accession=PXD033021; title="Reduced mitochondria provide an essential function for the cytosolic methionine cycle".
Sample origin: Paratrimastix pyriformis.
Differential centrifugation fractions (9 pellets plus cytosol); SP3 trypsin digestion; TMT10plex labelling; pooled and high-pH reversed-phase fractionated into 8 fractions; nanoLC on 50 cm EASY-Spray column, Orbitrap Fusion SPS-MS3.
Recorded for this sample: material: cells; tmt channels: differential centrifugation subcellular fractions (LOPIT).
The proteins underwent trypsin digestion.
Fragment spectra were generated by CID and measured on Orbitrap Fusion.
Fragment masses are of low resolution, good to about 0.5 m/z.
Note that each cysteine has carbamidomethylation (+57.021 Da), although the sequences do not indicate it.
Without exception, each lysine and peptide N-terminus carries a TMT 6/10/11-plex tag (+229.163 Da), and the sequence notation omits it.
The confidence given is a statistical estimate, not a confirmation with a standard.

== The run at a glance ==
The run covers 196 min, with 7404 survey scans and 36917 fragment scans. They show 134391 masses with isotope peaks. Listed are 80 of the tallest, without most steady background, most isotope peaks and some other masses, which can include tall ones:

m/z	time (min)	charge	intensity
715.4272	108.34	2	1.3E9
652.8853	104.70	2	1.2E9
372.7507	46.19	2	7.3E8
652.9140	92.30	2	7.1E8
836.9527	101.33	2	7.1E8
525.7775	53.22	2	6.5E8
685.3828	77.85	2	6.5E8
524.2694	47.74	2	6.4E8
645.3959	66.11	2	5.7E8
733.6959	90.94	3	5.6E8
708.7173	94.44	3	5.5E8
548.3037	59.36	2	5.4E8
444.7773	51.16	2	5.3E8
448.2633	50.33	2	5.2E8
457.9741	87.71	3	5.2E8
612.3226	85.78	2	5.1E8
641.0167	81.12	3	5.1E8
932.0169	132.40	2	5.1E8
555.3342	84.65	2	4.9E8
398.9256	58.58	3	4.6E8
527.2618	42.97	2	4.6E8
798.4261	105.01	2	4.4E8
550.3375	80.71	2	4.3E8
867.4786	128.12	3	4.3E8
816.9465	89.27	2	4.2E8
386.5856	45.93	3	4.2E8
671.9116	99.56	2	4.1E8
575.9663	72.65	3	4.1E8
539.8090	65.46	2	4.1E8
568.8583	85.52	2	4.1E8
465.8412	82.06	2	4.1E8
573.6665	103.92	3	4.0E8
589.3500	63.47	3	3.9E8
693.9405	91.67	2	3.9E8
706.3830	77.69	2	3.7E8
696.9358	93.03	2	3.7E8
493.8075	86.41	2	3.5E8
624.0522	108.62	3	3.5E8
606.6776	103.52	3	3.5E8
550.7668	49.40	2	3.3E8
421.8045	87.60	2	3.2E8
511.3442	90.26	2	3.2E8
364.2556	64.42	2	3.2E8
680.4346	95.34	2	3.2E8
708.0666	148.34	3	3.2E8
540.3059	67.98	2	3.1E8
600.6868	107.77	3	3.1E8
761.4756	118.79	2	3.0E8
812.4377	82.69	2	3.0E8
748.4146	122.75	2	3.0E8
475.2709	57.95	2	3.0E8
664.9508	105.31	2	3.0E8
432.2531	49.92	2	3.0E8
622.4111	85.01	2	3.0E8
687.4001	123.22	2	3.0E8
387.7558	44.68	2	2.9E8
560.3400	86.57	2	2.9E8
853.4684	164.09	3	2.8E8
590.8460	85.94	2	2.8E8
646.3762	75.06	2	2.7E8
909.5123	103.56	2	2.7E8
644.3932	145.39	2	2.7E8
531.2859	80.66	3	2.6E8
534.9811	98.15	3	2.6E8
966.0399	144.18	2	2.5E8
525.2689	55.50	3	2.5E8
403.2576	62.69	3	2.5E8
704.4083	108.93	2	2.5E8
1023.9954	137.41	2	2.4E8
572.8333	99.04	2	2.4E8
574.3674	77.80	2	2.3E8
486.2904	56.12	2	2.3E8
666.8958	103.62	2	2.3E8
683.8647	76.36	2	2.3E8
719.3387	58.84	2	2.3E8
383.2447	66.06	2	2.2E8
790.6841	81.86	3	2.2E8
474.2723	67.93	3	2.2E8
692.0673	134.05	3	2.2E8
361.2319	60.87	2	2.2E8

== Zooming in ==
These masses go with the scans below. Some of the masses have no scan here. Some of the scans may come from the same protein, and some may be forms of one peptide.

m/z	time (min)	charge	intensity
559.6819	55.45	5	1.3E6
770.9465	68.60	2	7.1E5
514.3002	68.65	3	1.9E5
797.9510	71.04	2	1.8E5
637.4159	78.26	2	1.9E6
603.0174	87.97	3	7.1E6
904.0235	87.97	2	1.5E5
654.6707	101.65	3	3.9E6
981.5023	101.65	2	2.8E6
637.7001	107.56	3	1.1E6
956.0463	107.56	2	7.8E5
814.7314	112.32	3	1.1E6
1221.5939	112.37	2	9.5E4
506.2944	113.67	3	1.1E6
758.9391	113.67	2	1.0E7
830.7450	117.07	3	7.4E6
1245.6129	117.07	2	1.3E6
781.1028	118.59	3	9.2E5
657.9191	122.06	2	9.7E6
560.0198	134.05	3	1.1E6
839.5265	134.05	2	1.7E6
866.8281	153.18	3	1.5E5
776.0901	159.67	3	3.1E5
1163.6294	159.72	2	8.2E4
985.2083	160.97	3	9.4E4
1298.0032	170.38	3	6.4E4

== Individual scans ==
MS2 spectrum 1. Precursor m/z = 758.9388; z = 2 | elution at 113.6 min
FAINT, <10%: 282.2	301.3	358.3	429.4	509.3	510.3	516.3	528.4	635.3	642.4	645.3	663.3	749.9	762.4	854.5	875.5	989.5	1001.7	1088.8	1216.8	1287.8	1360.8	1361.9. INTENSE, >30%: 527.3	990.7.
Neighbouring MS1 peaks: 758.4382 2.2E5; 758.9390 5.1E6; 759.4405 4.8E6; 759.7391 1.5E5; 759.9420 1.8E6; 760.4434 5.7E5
Call: AGASFVIDPIAAR (99%)
From: Uridylate kinase (PAPYR_3093, A0ABQ8UTF8)
Assigned peaks: b1 at 301.3 | b2 at 358.3 | b3 at 429.4 | y5-H2O at 509.3 | y5-NH3 at 510.3 | b4 at 516.3 | y5 at 527.3 | y5 isotope at 528.4 | b5 at 663.3 | p-H2O++ at 749.9 | b6 at 762.4 | b7 at 875.5 | b8 at 990.7 | y10 at 1088.8 | y12 at 1216.8

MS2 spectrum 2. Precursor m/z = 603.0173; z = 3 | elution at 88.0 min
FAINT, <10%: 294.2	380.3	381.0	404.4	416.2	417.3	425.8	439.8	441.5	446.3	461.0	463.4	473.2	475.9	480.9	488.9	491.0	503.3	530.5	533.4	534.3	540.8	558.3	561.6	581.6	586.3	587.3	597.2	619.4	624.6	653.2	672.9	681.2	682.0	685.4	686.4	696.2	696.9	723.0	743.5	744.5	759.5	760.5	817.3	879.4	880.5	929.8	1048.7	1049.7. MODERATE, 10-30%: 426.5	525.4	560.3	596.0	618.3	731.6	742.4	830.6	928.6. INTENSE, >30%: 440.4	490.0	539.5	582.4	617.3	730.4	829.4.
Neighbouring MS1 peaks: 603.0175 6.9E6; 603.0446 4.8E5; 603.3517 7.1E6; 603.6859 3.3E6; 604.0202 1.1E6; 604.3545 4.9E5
Call: ADGIVGHVVIGGGTVAR (99%)
From: Uridylate kinase (PAPYR_3093, A0ABQ8UTF8)
Assigned peaks: b2 at 416.2 | b2 isotope at 417.3 | b7++ at 440.4 | b8-H2O++ at 480.9 | b8++ at 490.0 | y5 at 503.3 | y11++ at 533.4 | b9++ at 539.5 | y6 at 560.3 | b4 at 586.3 | b4 isotope at 587.3 | b10++ at 596.0 | y7 at 617.3 | y7 isotope at 618.3 | b11++ at 624.6 | b5 at 685.4 | b5 isotope at 686.4 | y8 at 730.4 | b6 at 742.4 | b6 isotope at 743.5 | y9 at 829.4 | b7 at 879.4 | y10 at 928.6

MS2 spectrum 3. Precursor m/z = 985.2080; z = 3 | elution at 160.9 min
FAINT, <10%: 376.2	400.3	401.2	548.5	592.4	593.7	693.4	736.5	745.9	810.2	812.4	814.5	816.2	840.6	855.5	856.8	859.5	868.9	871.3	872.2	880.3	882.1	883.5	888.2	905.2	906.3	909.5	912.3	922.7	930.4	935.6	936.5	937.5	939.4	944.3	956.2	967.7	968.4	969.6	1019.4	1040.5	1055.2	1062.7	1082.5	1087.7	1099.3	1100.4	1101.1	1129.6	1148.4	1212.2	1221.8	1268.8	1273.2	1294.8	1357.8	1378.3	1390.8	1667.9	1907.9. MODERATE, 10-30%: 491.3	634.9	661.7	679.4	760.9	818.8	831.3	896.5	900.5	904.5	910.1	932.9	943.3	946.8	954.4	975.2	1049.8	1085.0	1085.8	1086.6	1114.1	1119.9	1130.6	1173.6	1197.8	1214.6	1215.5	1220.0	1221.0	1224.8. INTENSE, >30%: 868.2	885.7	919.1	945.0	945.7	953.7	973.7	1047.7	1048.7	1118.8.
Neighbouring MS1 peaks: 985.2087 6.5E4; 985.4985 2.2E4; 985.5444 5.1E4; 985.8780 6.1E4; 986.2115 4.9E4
Call: AVGTATTGPSTIAYDVTAPTLSTFLLR (90%)
From: Outer membrane protein (PAPYR_5865, A0ABQ8UGU1)
Assigned peaks: b2 at 400.3 | y3 at 401.2 | y4 at 548.5 | b13++ at 679.4 | y6 at 736.5 | b14++ at 760.9 | b15++ at 818.8 | b16++ at 868.2 | y16-H2O++ at 882.1 | b17-H2O++ at 909.5 | b18-H2O++ at 945.0 | b18++ at 953.7 | b9-H2O at 967.7 | y9 at 1047.7 | y9 isotope at 1048.7 | y10 at 1118.8 | y10 isotope at 1119.9 | b11 at 1173.6 | y11 at 1220.0 | y11 isotope at 1221.0 | b13 at 1357.8 | y15 at 1667.9

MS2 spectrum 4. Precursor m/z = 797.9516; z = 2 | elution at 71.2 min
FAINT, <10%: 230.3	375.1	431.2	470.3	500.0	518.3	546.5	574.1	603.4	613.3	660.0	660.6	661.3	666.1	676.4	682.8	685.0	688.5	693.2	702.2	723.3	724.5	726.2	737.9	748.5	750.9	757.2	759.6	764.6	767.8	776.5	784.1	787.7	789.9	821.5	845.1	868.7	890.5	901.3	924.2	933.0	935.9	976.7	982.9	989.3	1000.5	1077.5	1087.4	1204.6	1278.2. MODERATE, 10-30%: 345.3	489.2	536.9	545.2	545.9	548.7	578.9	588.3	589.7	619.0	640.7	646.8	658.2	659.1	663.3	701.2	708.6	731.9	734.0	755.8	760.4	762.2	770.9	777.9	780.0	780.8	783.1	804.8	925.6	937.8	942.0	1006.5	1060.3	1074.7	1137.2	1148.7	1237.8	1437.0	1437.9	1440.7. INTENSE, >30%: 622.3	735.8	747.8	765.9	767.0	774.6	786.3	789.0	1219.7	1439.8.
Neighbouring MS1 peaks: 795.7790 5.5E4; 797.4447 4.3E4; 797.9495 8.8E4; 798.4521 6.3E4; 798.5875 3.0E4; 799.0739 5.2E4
Call: SNNLYNAAAAK (99%)
From: Outer membrane protein (PAPYR_5865, A0ABQ8UGU1)
Assigned peaks: b2 at 431.2 | y3 at 518.3 | b3 at 545.2 | b4 at 658.2 | y5 at 660.6 | y6 at 774.6 | p-H2O++ at 789.0 | b5 at 821.5 | y7 at 937.8 | b7 at 1006.5 | b8 at 1077.5 | b9 at 1148.7 | b10 at 1219.7

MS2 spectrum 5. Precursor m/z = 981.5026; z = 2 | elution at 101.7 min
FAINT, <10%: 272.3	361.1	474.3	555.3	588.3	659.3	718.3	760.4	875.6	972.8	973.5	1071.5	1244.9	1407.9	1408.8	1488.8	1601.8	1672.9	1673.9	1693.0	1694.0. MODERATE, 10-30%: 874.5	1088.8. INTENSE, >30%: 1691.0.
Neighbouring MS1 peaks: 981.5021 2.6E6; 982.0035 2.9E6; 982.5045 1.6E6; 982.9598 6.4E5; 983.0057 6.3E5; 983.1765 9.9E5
Call: MINATNVDGVYPADPR (99%)
From: Uridylate kinase (PAPYR_3093, A0ABQ8UTF8)
Assigned peaks: y2 at 272.3 | y5 at 555.3 | b3 at 588.3 | y6 at 718.3 | y8 or b6 at 874.5 | b7 at 973.5 | y10 or b8 at 1088.8 | b10 at 1244.9 | b11 at 1407.9 | b11 isotope at 1408.8 | b14-H2O at 1672.9 | b14-NH3 at 1673.9 | b14 at 1691.0

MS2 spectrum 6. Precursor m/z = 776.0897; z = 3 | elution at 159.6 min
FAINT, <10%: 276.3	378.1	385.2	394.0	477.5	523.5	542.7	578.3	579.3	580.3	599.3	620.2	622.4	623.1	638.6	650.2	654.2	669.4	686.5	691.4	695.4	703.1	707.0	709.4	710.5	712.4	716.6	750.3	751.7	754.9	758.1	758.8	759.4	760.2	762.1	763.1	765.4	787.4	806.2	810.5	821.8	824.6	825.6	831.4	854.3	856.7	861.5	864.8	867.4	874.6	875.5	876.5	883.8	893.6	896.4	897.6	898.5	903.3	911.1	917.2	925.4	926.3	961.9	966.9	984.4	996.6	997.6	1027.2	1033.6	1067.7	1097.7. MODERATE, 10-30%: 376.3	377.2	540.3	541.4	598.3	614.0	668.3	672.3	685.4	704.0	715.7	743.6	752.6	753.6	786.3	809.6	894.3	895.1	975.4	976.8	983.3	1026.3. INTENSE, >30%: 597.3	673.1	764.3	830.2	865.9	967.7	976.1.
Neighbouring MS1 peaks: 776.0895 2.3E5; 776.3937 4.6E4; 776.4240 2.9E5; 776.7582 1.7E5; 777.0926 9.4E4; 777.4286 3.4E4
Call: TGPSITPITFVSDLAGYTTR (99%)
From: Outer membrane protein (PAPYR_5865, A0ABQ8UGU1)
Assigned peaks: y4 at 540.3 | y4 isotope at 541.4 | y5 at 597.3 | y5 isotope at 598.3 | b10-H2O++ at 614.0 | y6 at 668.3 | y6 isotope at 669.4 | b11++ at 672.3 | b5 at 685.4 | b5 isotope at 686.5 | b13-H2O++ or y7-NH3 at 764.3 | b6 at 786.3 | b14++ at 830.2 | b15++ at 865.9 | b16++ at 894.3 | y8 at 896.4 | b17++ at 975.4 | y9 at 983.3 | y9 isotope at 984.4 | b8 at 996.6 | b8 isotope at 997.6 | b18++ at 1026.3 | b9 at 1097.7

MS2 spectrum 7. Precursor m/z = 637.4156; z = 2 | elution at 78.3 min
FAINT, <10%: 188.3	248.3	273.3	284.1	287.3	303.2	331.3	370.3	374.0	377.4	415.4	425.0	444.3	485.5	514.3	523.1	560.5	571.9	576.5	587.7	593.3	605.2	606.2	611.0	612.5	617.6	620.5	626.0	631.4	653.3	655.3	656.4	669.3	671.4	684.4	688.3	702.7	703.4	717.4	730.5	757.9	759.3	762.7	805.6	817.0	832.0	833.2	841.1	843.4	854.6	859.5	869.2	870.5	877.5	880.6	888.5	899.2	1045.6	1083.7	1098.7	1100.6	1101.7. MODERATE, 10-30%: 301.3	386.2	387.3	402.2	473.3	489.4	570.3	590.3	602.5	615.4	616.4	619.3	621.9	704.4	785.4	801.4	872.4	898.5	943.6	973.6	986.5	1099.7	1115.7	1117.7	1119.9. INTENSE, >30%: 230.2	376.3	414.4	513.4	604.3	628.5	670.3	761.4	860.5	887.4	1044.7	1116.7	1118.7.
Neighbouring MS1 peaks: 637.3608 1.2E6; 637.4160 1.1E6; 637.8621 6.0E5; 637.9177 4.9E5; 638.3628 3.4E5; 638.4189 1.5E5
Call: AIVGNTIK (99%)
From: Outer membrane protein (PAPYR_5865, A0ABQ8UGU1)
Assigned peaks: a1 at 273.3 | b1 at 301.3 | y1 at 376.3 | y1 isotope at 377.4 | a2 at 386.2 | b2 at 414.4 | b2 isotope at 415.4 | a3 at 485.5 | y2 at 489.4 | b3 at 513.4 | b3 isotope at 514.3 | b4 at 570.3 | y3 at 590.3 | p-H2O++ at 628.5 | b5 at 684.4 | y4 at 704.4 | y5 at 761.4 | b6 at 785.4 | y6 at 860.5 | b7-H2O at 880.6 | b7 at 898.5 | y7 at 973.6

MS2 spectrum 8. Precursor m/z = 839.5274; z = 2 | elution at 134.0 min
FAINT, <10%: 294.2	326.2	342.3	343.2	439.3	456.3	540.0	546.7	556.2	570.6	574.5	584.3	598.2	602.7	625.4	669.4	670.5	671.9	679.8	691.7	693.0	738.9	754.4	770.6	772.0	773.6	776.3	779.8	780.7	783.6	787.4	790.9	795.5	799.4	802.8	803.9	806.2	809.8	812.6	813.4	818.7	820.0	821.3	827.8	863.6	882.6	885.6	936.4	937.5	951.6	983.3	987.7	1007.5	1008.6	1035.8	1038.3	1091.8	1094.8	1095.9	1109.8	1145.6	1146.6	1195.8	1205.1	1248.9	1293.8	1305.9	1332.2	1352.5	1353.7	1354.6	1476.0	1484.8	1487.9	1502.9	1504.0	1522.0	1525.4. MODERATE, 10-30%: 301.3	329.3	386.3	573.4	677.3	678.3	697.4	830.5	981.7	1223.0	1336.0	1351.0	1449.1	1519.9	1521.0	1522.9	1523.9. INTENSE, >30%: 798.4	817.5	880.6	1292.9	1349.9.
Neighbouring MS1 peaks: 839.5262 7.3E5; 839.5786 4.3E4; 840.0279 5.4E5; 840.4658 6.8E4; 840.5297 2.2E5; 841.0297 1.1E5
Call: VGPTLTPITLLPAR (99%)
From: Outer membrane protein (PAPYR_5865, A0ABQ8UGU1)
Assigned peaks: a1 at 301.3 | b1 at 329.3 | y3 at 343.2 | b2 at 386.3 | y4-NH3 at 439.3 | y4 at 456.3 | b4 at 584.3 | a5 at 669.4 | b5 at 697.4 | a6 at 770.6 | b6-H2O at 780.7 | y7 at 783.6 | b6 at 798.4 | b6 isotope at 799.4 | p-H2O++ at 830.5 | y8-NH3 at 863.6 | y8 at 880.6 | y9 at 981.7 | b8 at 1008.6 | b9-H2O at 1091.8 | y10 at 1094.8 | y10 isotope at 1095.9 | b9 at 1109.8 | y11 at 1195.8 | b10 at 1223.0 | y12 at 1292.9 | y12 isotope at 1293.8 | b11 at 1336.0 | y13 at 1349.9 | y13 isotope at 1351.0 | b13 at 1504.0

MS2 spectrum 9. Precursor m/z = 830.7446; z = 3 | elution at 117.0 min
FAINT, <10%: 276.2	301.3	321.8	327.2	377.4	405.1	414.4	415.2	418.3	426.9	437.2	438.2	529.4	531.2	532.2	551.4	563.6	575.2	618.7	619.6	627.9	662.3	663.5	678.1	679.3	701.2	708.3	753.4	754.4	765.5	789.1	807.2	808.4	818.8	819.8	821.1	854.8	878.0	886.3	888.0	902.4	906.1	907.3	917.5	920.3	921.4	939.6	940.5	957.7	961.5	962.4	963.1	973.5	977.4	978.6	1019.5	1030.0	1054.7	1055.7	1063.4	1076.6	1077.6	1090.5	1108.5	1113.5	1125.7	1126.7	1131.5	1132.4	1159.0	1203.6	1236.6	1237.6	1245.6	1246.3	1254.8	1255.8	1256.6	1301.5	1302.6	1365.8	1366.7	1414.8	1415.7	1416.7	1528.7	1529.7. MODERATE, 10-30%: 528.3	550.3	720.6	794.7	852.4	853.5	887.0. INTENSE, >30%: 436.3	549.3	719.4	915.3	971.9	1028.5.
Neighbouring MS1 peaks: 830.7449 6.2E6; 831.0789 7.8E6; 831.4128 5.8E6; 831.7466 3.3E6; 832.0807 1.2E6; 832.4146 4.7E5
Call: AINPQVSDAECDELGIICTR (99%)
From: Uridylate kinase (PAPYR_3093, A0ABQ8UTF8)
Assigned peaks: y2 at 276.2 | b2 at 414.4 | b2 isotope at 415.2 | y3 at 436.3 | y3 isotope at 437.2 | b3 at 528.3 | b3 isotope at 529.4 | y4 at 549.3 | y4 isotope at 550.3 | b10++ at 627.9 | y5 at 662.3 | y5 isotope at 663.5 | y6 at 719.4 | y6 isotope at 720.6 | b5 at 753.4 | b5 isotope at 754.4 | b6 at 852.4 | b6 isotope at 853.5 | b15++ at 915.3 | b7 at 939.6 | b7 isotope at 940.5 | y8 at 961.5 | b16++ at 971.9 | b17++ at 1028.5 | b8 at 1054.7 | y9 at 1076.6 | y9 isotope at 1077.6 | b9 at 1125.7 | b10 at 1254.8 | b10 isotope at 1255.8 | b11 at 1414.8 | b11 isotope at 1415.7

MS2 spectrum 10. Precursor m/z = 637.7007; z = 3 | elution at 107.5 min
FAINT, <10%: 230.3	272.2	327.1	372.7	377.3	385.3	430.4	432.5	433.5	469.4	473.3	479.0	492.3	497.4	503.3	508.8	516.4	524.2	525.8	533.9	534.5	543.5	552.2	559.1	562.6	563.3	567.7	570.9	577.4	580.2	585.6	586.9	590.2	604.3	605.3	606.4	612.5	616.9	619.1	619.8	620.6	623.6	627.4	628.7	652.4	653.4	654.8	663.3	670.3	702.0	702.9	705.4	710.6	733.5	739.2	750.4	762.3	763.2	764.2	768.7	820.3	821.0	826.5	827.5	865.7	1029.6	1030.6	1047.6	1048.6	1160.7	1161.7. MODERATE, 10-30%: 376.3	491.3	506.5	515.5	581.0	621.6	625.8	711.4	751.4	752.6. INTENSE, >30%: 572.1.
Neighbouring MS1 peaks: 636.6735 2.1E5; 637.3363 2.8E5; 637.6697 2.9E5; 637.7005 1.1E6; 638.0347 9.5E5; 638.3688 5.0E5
Call: TTATTGPSTIIFDK (99%)
From: Outer membrane protein (PAPYR_5865, A0ABQ8UGU1)
Assigned peaks: y1 at 376.3 | y1 isotope at 377.3 | b7++ at 430.4 | y2 at 491.3 | y2 isotope at 492.3 | b9-H2O++ at 515.5 | b9++ at 524.2 | b10-H2O++ at 572.1 | b10++ at 581.0 | b4 at 604.3 | b4 isotope at 605.3 | y4 at 751.4 | b6 at 762.3 | b6 isotope at 763.2 | b13++ at 768.7 | b10 at 1160.7 | b10 isotope at 1161.7

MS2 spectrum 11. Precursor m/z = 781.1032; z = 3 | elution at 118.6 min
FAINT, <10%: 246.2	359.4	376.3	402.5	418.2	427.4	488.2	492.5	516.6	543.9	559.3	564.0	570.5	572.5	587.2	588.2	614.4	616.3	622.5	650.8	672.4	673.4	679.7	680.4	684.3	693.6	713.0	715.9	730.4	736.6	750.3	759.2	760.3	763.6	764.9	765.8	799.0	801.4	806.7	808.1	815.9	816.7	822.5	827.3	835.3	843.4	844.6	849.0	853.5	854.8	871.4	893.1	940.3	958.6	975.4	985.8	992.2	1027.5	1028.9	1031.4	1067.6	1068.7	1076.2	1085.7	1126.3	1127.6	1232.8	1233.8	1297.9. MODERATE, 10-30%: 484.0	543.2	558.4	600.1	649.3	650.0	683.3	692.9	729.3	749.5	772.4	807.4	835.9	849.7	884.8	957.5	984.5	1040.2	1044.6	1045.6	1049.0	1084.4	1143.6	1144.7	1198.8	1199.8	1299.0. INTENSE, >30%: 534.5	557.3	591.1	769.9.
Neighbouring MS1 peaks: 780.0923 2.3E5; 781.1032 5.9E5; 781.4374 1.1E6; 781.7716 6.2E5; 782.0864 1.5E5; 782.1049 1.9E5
Call: TAPAISTITIVSNNGDPTLAR (99%)
From: Outer membrane protein (PAPYR_5865, A0ABQ8UGU1)
Assigned peaks: y2 at 246.2 | y3 at 359.4 | y5 at 557.3 | y5 isotope at 558.4 | b4 at 570.5 | y11++ at 572.5 | b10-H2O++ at 591.1 | b10++ at 600.1 | b11++ at 649.3 | y6 at 672.4 | b5 at 683.3 | b5 isotope at 684.3 | b12++ at 692.9 | y7 at 729.3 | y7 isotope at 730.4 | y8 at 843.4 | b7-H2O at 853.5 | b16++ at 893.1 | y9 at 957.5 | y9 isotope at 958.6 | b18++ at 992.2 | y10 at 1044.6 | y10 isotope at 1045.6 | b20++ at 1084.4 | b9 at 1085.7 | y11 at 1143.6 | y11 isotope at 1144.7 | b10 at 1198.8 | b10 isotope at 1199.8 | b11 at 1297.9

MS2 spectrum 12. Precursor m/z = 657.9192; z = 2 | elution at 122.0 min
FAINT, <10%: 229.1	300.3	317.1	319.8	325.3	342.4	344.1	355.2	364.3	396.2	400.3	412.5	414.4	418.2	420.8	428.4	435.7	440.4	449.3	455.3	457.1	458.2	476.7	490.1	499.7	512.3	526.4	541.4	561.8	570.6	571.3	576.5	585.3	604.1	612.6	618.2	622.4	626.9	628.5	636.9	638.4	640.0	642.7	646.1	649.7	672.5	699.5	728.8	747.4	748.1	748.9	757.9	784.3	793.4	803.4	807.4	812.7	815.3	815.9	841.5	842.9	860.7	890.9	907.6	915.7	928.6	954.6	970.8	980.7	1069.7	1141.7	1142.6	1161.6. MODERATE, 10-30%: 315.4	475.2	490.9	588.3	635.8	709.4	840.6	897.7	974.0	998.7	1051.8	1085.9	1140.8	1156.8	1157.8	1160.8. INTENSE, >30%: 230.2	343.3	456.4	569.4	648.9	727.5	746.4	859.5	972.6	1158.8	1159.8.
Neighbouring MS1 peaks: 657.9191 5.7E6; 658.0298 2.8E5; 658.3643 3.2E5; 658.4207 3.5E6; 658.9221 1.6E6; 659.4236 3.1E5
Call: LLLSALGTAAR (99%)
From: Uridylate kinase (PAPYR_3093, A0ABQ8UTF8)
Assigned peaks: a1 at 315.4 | b1 at 343.3 | y4 at 418.2 | a2 at 428.4 | b2 at 456.4 | y5 at 475.2 | a3 at 541.4 | b3 at 569.4 | b3 isotope at 570.6 | y6-NH3 at 571.3 | y6 at 588.3 | a4 at 628.5 | b4-H2O at 638.4 | p-H2O++ at 648.9 | a5 at 699.5 | b5 at 727.5 | y8 at 746.4 | y8 isotope at 747.4 | b6 at 840.6 | y9 at 859.5 | y9 isotope at 860.7 | b7 at 897.7 | y10-H2O at 954.6 | y10 at 972.6 | b8-H2O at 980.7 | b8 at 998.7 | b9-H2O at 1051.8 | b9 at 1069.7 | b10 at 1140.8 | b10 isotope at 1141.7

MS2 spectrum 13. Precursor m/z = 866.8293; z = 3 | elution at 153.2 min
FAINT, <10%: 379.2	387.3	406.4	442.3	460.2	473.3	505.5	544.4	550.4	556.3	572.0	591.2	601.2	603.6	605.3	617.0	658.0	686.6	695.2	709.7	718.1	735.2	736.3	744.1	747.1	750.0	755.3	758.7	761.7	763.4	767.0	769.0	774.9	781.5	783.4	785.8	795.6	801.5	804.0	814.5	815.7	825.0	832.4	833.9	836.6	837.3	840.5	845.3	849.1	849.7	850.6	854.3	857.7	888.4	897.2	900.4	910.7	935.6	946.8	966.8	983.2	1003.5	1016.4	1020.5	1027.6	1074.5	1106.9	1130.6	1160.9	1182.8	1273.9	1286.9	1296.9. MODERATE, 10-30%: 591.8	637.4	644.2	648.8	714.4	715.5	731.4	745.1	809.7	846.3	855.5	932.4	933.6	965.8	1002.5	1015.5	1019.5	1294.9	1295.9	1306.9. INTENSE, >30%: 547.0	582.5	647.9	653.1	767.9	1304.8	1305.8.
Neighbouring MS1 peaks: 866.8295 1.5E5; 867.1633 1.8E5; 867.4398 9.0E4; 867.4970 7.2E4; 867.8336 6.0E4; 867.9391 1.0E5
Call: SVANLPVVTALPTSSPSVVIFDR (99%)
From: Outer membrane protein (PAPYR_5865, A0ABQ8UGU1)
Assigned peaks: b8++ at 505.5 | y4 at 550.4 | b11++ at 647.9 | y12++ at 653.1 | b5 at 714.4 | y6-NH3 at 731.4 | y14++ at 745.1 | b7 at 910.7 | y8 at 932.4 | y9-NH3 at 1002.5 | y9-NH3 isotope at 1003.5 | y9 at 1019.5 | y9 isotope at 1020.5 | b11 at 1294.9 | b11 isotope at 1295.9 | y12 at 1304.8 | y12 isotope at 1305.8

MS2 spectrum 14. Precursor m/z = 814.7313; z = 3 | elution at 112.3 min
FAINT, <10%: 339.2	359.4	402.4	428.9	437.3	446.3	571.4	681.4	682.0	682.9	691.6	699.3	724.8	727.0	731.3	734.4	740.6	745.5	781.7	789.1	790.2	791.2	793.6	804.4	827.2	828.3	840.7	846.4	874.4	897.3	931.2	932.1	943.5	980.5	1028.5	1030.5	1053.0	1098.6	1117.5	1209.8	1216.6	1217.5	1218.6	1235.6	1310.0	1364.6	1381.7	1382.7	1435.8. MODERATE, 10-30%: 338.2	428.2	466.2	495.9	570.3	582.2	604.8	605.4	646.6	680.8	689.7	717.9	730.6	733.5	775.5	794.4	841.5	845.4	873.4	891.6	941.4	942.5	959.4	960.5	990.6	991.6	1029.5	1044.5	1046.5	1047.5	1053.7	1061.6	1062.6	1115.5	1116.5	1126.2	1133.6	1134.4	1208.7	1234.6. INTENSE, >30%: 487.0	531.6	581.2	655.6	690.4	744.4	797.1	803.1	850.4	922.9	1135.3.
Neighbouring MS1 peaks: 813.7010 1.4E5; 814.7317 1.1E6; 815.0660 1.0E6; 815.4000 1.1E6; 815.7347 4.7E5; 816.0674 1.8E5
Call: TAPAFSSVAFTSSNTYDQYR (99%)
From: Outer membrane protein (PAPYR_5865, A0ABQ8UGU1)
Assigned peaks: y2 at 338.2 | b2 at 402.4 | y3 at 466.2 | b9++ at 531.6 | b4 at 570.3 | b4 isotope at 571.4 | y4 at 581.2 | y4 isotope at 582.2 | b10++ at 604.8 | b11-H2O++ at 646.6 | b11++ at 655.6 | y12-H2O++ at 717.9 | y12++ at 727.0 | b13-H2O++ at 733.5 | y5 at 744.4 | y5 isotope at 745.5 | b6 at 804.4 | y6 at 845.4 | y6 isotope at 846.4 | b15++ at 850.4 | b7 at 891.6 | y7-NH3 at 942.5 | y7-NH3 isotope at 943.5 | y7 at 959.4 | b8 at 990.6 | b8 isotope at 991.6 | y8-H2O at 1028.5 | y8 at 1046.5 | y8 isotope at 1047.5 | b18++ at 1053.0 | b9 at 1061.6 | b9 isotope at 1062.6 | y9-H2O at 1115.5 | y9-NH3 at 1116.5 | y9-NH3 isotope at 1117.5 | y9 at 1133.6 | b19++ at 1134.4 | b10 at 1208.7 | b10 isotope at 1209.8 | y10-H2O at 1216.6 | y10-NH3 at 1217.5 | y10-NH3 isotope at 1218.6 | y10 at 1234.6 | y10 isotope at 1235.6 | y11-NH3 at 1364.6 | y11 at 1381.7 | y11 isotope at 1382.7

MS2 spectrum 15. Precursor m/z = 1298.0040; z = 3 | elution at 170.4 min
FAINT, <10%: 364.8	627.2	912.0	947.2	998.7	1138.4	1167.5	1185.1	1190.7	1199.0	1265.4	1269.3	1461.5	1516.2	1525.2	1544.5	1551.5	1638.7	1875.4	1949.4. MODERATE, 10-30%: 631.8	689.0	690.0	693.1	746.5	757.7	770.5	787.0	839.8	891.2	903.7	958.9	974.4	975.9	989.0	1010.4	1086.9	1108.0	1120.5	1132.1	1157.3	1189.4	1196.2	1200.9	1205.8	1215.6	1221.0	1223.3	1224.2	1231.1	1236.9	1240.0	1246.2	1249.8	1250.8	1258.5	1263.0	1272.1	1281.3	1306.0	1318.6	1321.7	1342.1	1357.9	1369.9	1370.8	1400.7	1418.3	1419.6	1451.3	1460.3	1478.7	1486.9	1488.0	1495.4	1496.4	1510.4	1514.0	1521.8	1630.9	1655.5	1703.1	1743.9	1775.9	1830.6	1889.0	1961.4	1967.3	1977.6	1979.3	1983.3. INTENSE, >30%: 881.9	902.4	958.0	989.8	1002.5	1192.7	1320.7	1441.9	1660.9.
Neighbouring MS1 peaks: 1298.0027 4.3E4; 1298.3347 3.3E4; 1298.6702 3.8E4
Call: STASLPTDPSTILFDNSPPSLTVVTFASNNVDPTR with an M+1 precursor (90%)
From: Outer membrane protein (PAPYR_5865, A0ABQ8UGU1)
Assigned peaks: y8 at 902.4 | y18++ at 958.0 | b17++ at 989.0 | b8 at 1002.5 | y10 at 1120.5 | b22++ at 1236.9 | y23++ at 1246.2 | y12 at 1320.7 | y12 isotope at 1321.7 | b12 at 1400.7 | y13 at 1419.6 | b27++ at 1495.4 | b14 at 1660.9 | b15 at 1775.9

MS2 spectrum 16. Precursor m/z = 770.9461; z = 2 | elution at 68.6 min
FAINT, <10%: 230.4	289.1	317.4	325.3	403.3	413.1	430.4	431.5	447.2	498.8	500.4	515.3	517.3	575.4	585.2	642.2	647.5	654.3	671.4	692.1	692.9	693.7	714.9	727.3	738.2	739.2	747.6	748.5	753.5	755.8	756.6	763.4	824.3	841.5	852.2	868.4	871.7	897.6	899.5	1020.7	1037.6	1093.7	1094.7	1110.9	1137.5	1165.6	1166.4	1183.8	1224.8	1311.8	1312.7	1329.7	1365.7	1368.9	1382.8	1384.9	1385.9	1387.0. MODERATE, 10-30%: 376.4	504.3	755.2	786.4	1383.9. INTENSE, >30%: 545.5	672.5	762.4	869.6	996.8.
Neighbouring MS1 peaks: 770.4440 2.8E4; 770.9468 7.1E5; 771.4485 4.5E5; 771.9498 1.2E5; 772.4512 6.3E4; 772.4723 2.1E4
Call: SNNPLNPAGAK (99%)
From: Outer membrane protein (PAPYR_5865, A0ABQ8UGU1)
Assigned peaks: b1 at 317.4 | y1 at 376.4 | a2 at 403.3 | b2 at 431.5 | y2 at 447.2 | y8++ at 498.8 | y3 at 504.3 | a3 at 517.3 | b3 at 545.5 | y4 at 575.4 | b4 at 642.2 | y5 at 672.5 | b5 at 755.2 | p-H2O++ at 762.4 | y6 at 786.4 | a6 at 841.5 | b6 at 869.6 | y7 at 899.5 | y8 at 996.8 | b8-NH3 at 1020.7 | b8 at 1037.6 | b9 at 1094.7 | y9 at 1110.9 | b10 at 1165.6 | y10 at 1224.8

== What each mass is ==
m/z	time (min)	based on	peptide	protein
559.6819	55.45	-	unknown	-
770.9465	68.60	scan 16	SNNPLNPAGAK	Outer membrane protein (A0ABQ8UGU1)
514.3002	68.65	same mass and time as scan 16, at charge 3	SNNPLNPAGAK	Outer membrane protein (A0ABQ8UGU1)
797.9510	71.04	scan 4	SNNLYNAAAAK	Outer membrane protein (A0ABQ8UGU1)
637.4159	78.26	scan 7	AIVGNTIK	Outer membrane protein (A0ABQ8UGU1)
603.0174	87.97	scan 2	ADGIVGHVVIGGGTVAR	Uridylate kinase (A0ABQ8UTF8)
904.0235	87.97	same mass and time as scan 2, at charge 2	ADGIVGHVVIGGGTVAR	Uridylate kinase (A0ABQ8UTF8)
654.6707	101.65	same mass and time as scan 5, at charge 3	MINATNVDGVYPADPR	Uridylate kinase (A0ABQ8UTF8)
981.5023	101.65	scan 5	MINATNVDGVYPADPR	Uridylate kinase (A0ABQ8UTF8)
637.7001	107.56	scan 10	TTATTGPSTIIFDK	Outer membrane protein (A0ABQ8UGU1)
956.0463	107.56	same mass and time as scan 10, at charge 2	TTATTGPSTIIFDK	Outer membrane protein (A0ABQ8UGU1)
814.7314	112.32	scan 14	TAPAFSSVAFTSSNTYDQYR	Outer membrane protein (A0ABQ8UGU1)
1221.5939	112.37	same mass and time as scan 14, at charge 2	TAPAFSSVAFTSSNTYDQYR	Outer membrane protein (A0ABQ8UGU1)
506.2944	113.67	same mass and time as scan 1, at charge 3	AGASFVIDPIAAR	Uridylate kinase (A0ABQ8UTF8)
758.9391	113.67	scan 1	AGASFVIDPIAAR	Uridylate kinase (A0ABQ8UTF8)
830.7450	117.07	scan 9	AINPQVSDAECDELGIICTR	Uridylate kinase (A0ABQ8UTF8)
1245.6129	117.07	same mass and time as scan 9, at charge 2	AINPQVSDAECDELGIICTR	Uridylate kinase (A0ABQ8UTF8)
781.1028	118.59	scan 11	TAPAISTITIVSNNGDPTLAR	Outer membrane protein (A0ABQ8UGU1)
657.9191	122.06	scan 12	LLLSALGTAAR	Uridylate kinase (A0ABQ8UTF8)
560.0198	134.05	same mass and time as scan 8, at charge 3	VGPTLTPITLLPAR	Outer membrane protein (A0ABQ8UGU1)
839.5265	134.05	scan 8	VGPTLTPITLLPAR	Outer membrane protein (A0ABQ8UGU1)
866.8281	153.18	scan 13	SVANLPVVTALPTSSPSVVIFDR	Outer membrane protein (A0ABQ8UGU1)
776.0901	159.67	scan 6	TGPSITPITFVSDLAGYTTR	Outer membrane protein (A0ABQ8UGU1)
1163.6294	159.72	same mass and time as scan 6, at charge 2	TGPSITPITFVSDLAGYTTR	Outer membrane protein (A0ABQ8UGU1)
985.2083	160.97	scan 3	AVGTATTGPSTIAYDVTAPTLSTFLLR	Outer membrane protein (A0ABQ8UGU1)
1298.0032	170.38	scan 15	STASLPTDPSTILFDNSPPSLTVVTFASNNVDPTR with an M+1 precursor	Outer membrane protein (A0ABQ8UGU1)

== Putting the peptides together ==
- Scans 1, 2, 5, 9 and 12: 5 peptides of Uridylate kinase (PAPYR_3093, A0ABQ8UTF8). These scans cover residues 38-54, 62-81, 86-96, 141-156 and 182-194 of its 231 residues.
- Scans 3, 4, 6, 7, 8, 10, 11, 13, 14, 15 and 16: 11 peptides of Outer membrane protein (PAPYR_5865, A0ABQ8UGU1). These scans cover residues 2610-2620, 2820-2833, 3018-3055, 3359-3378, 3689-3708, 5799-5819, 5999-6021, 8083-8090, 8160-8194 and 8273-8286 of its 14486 residues.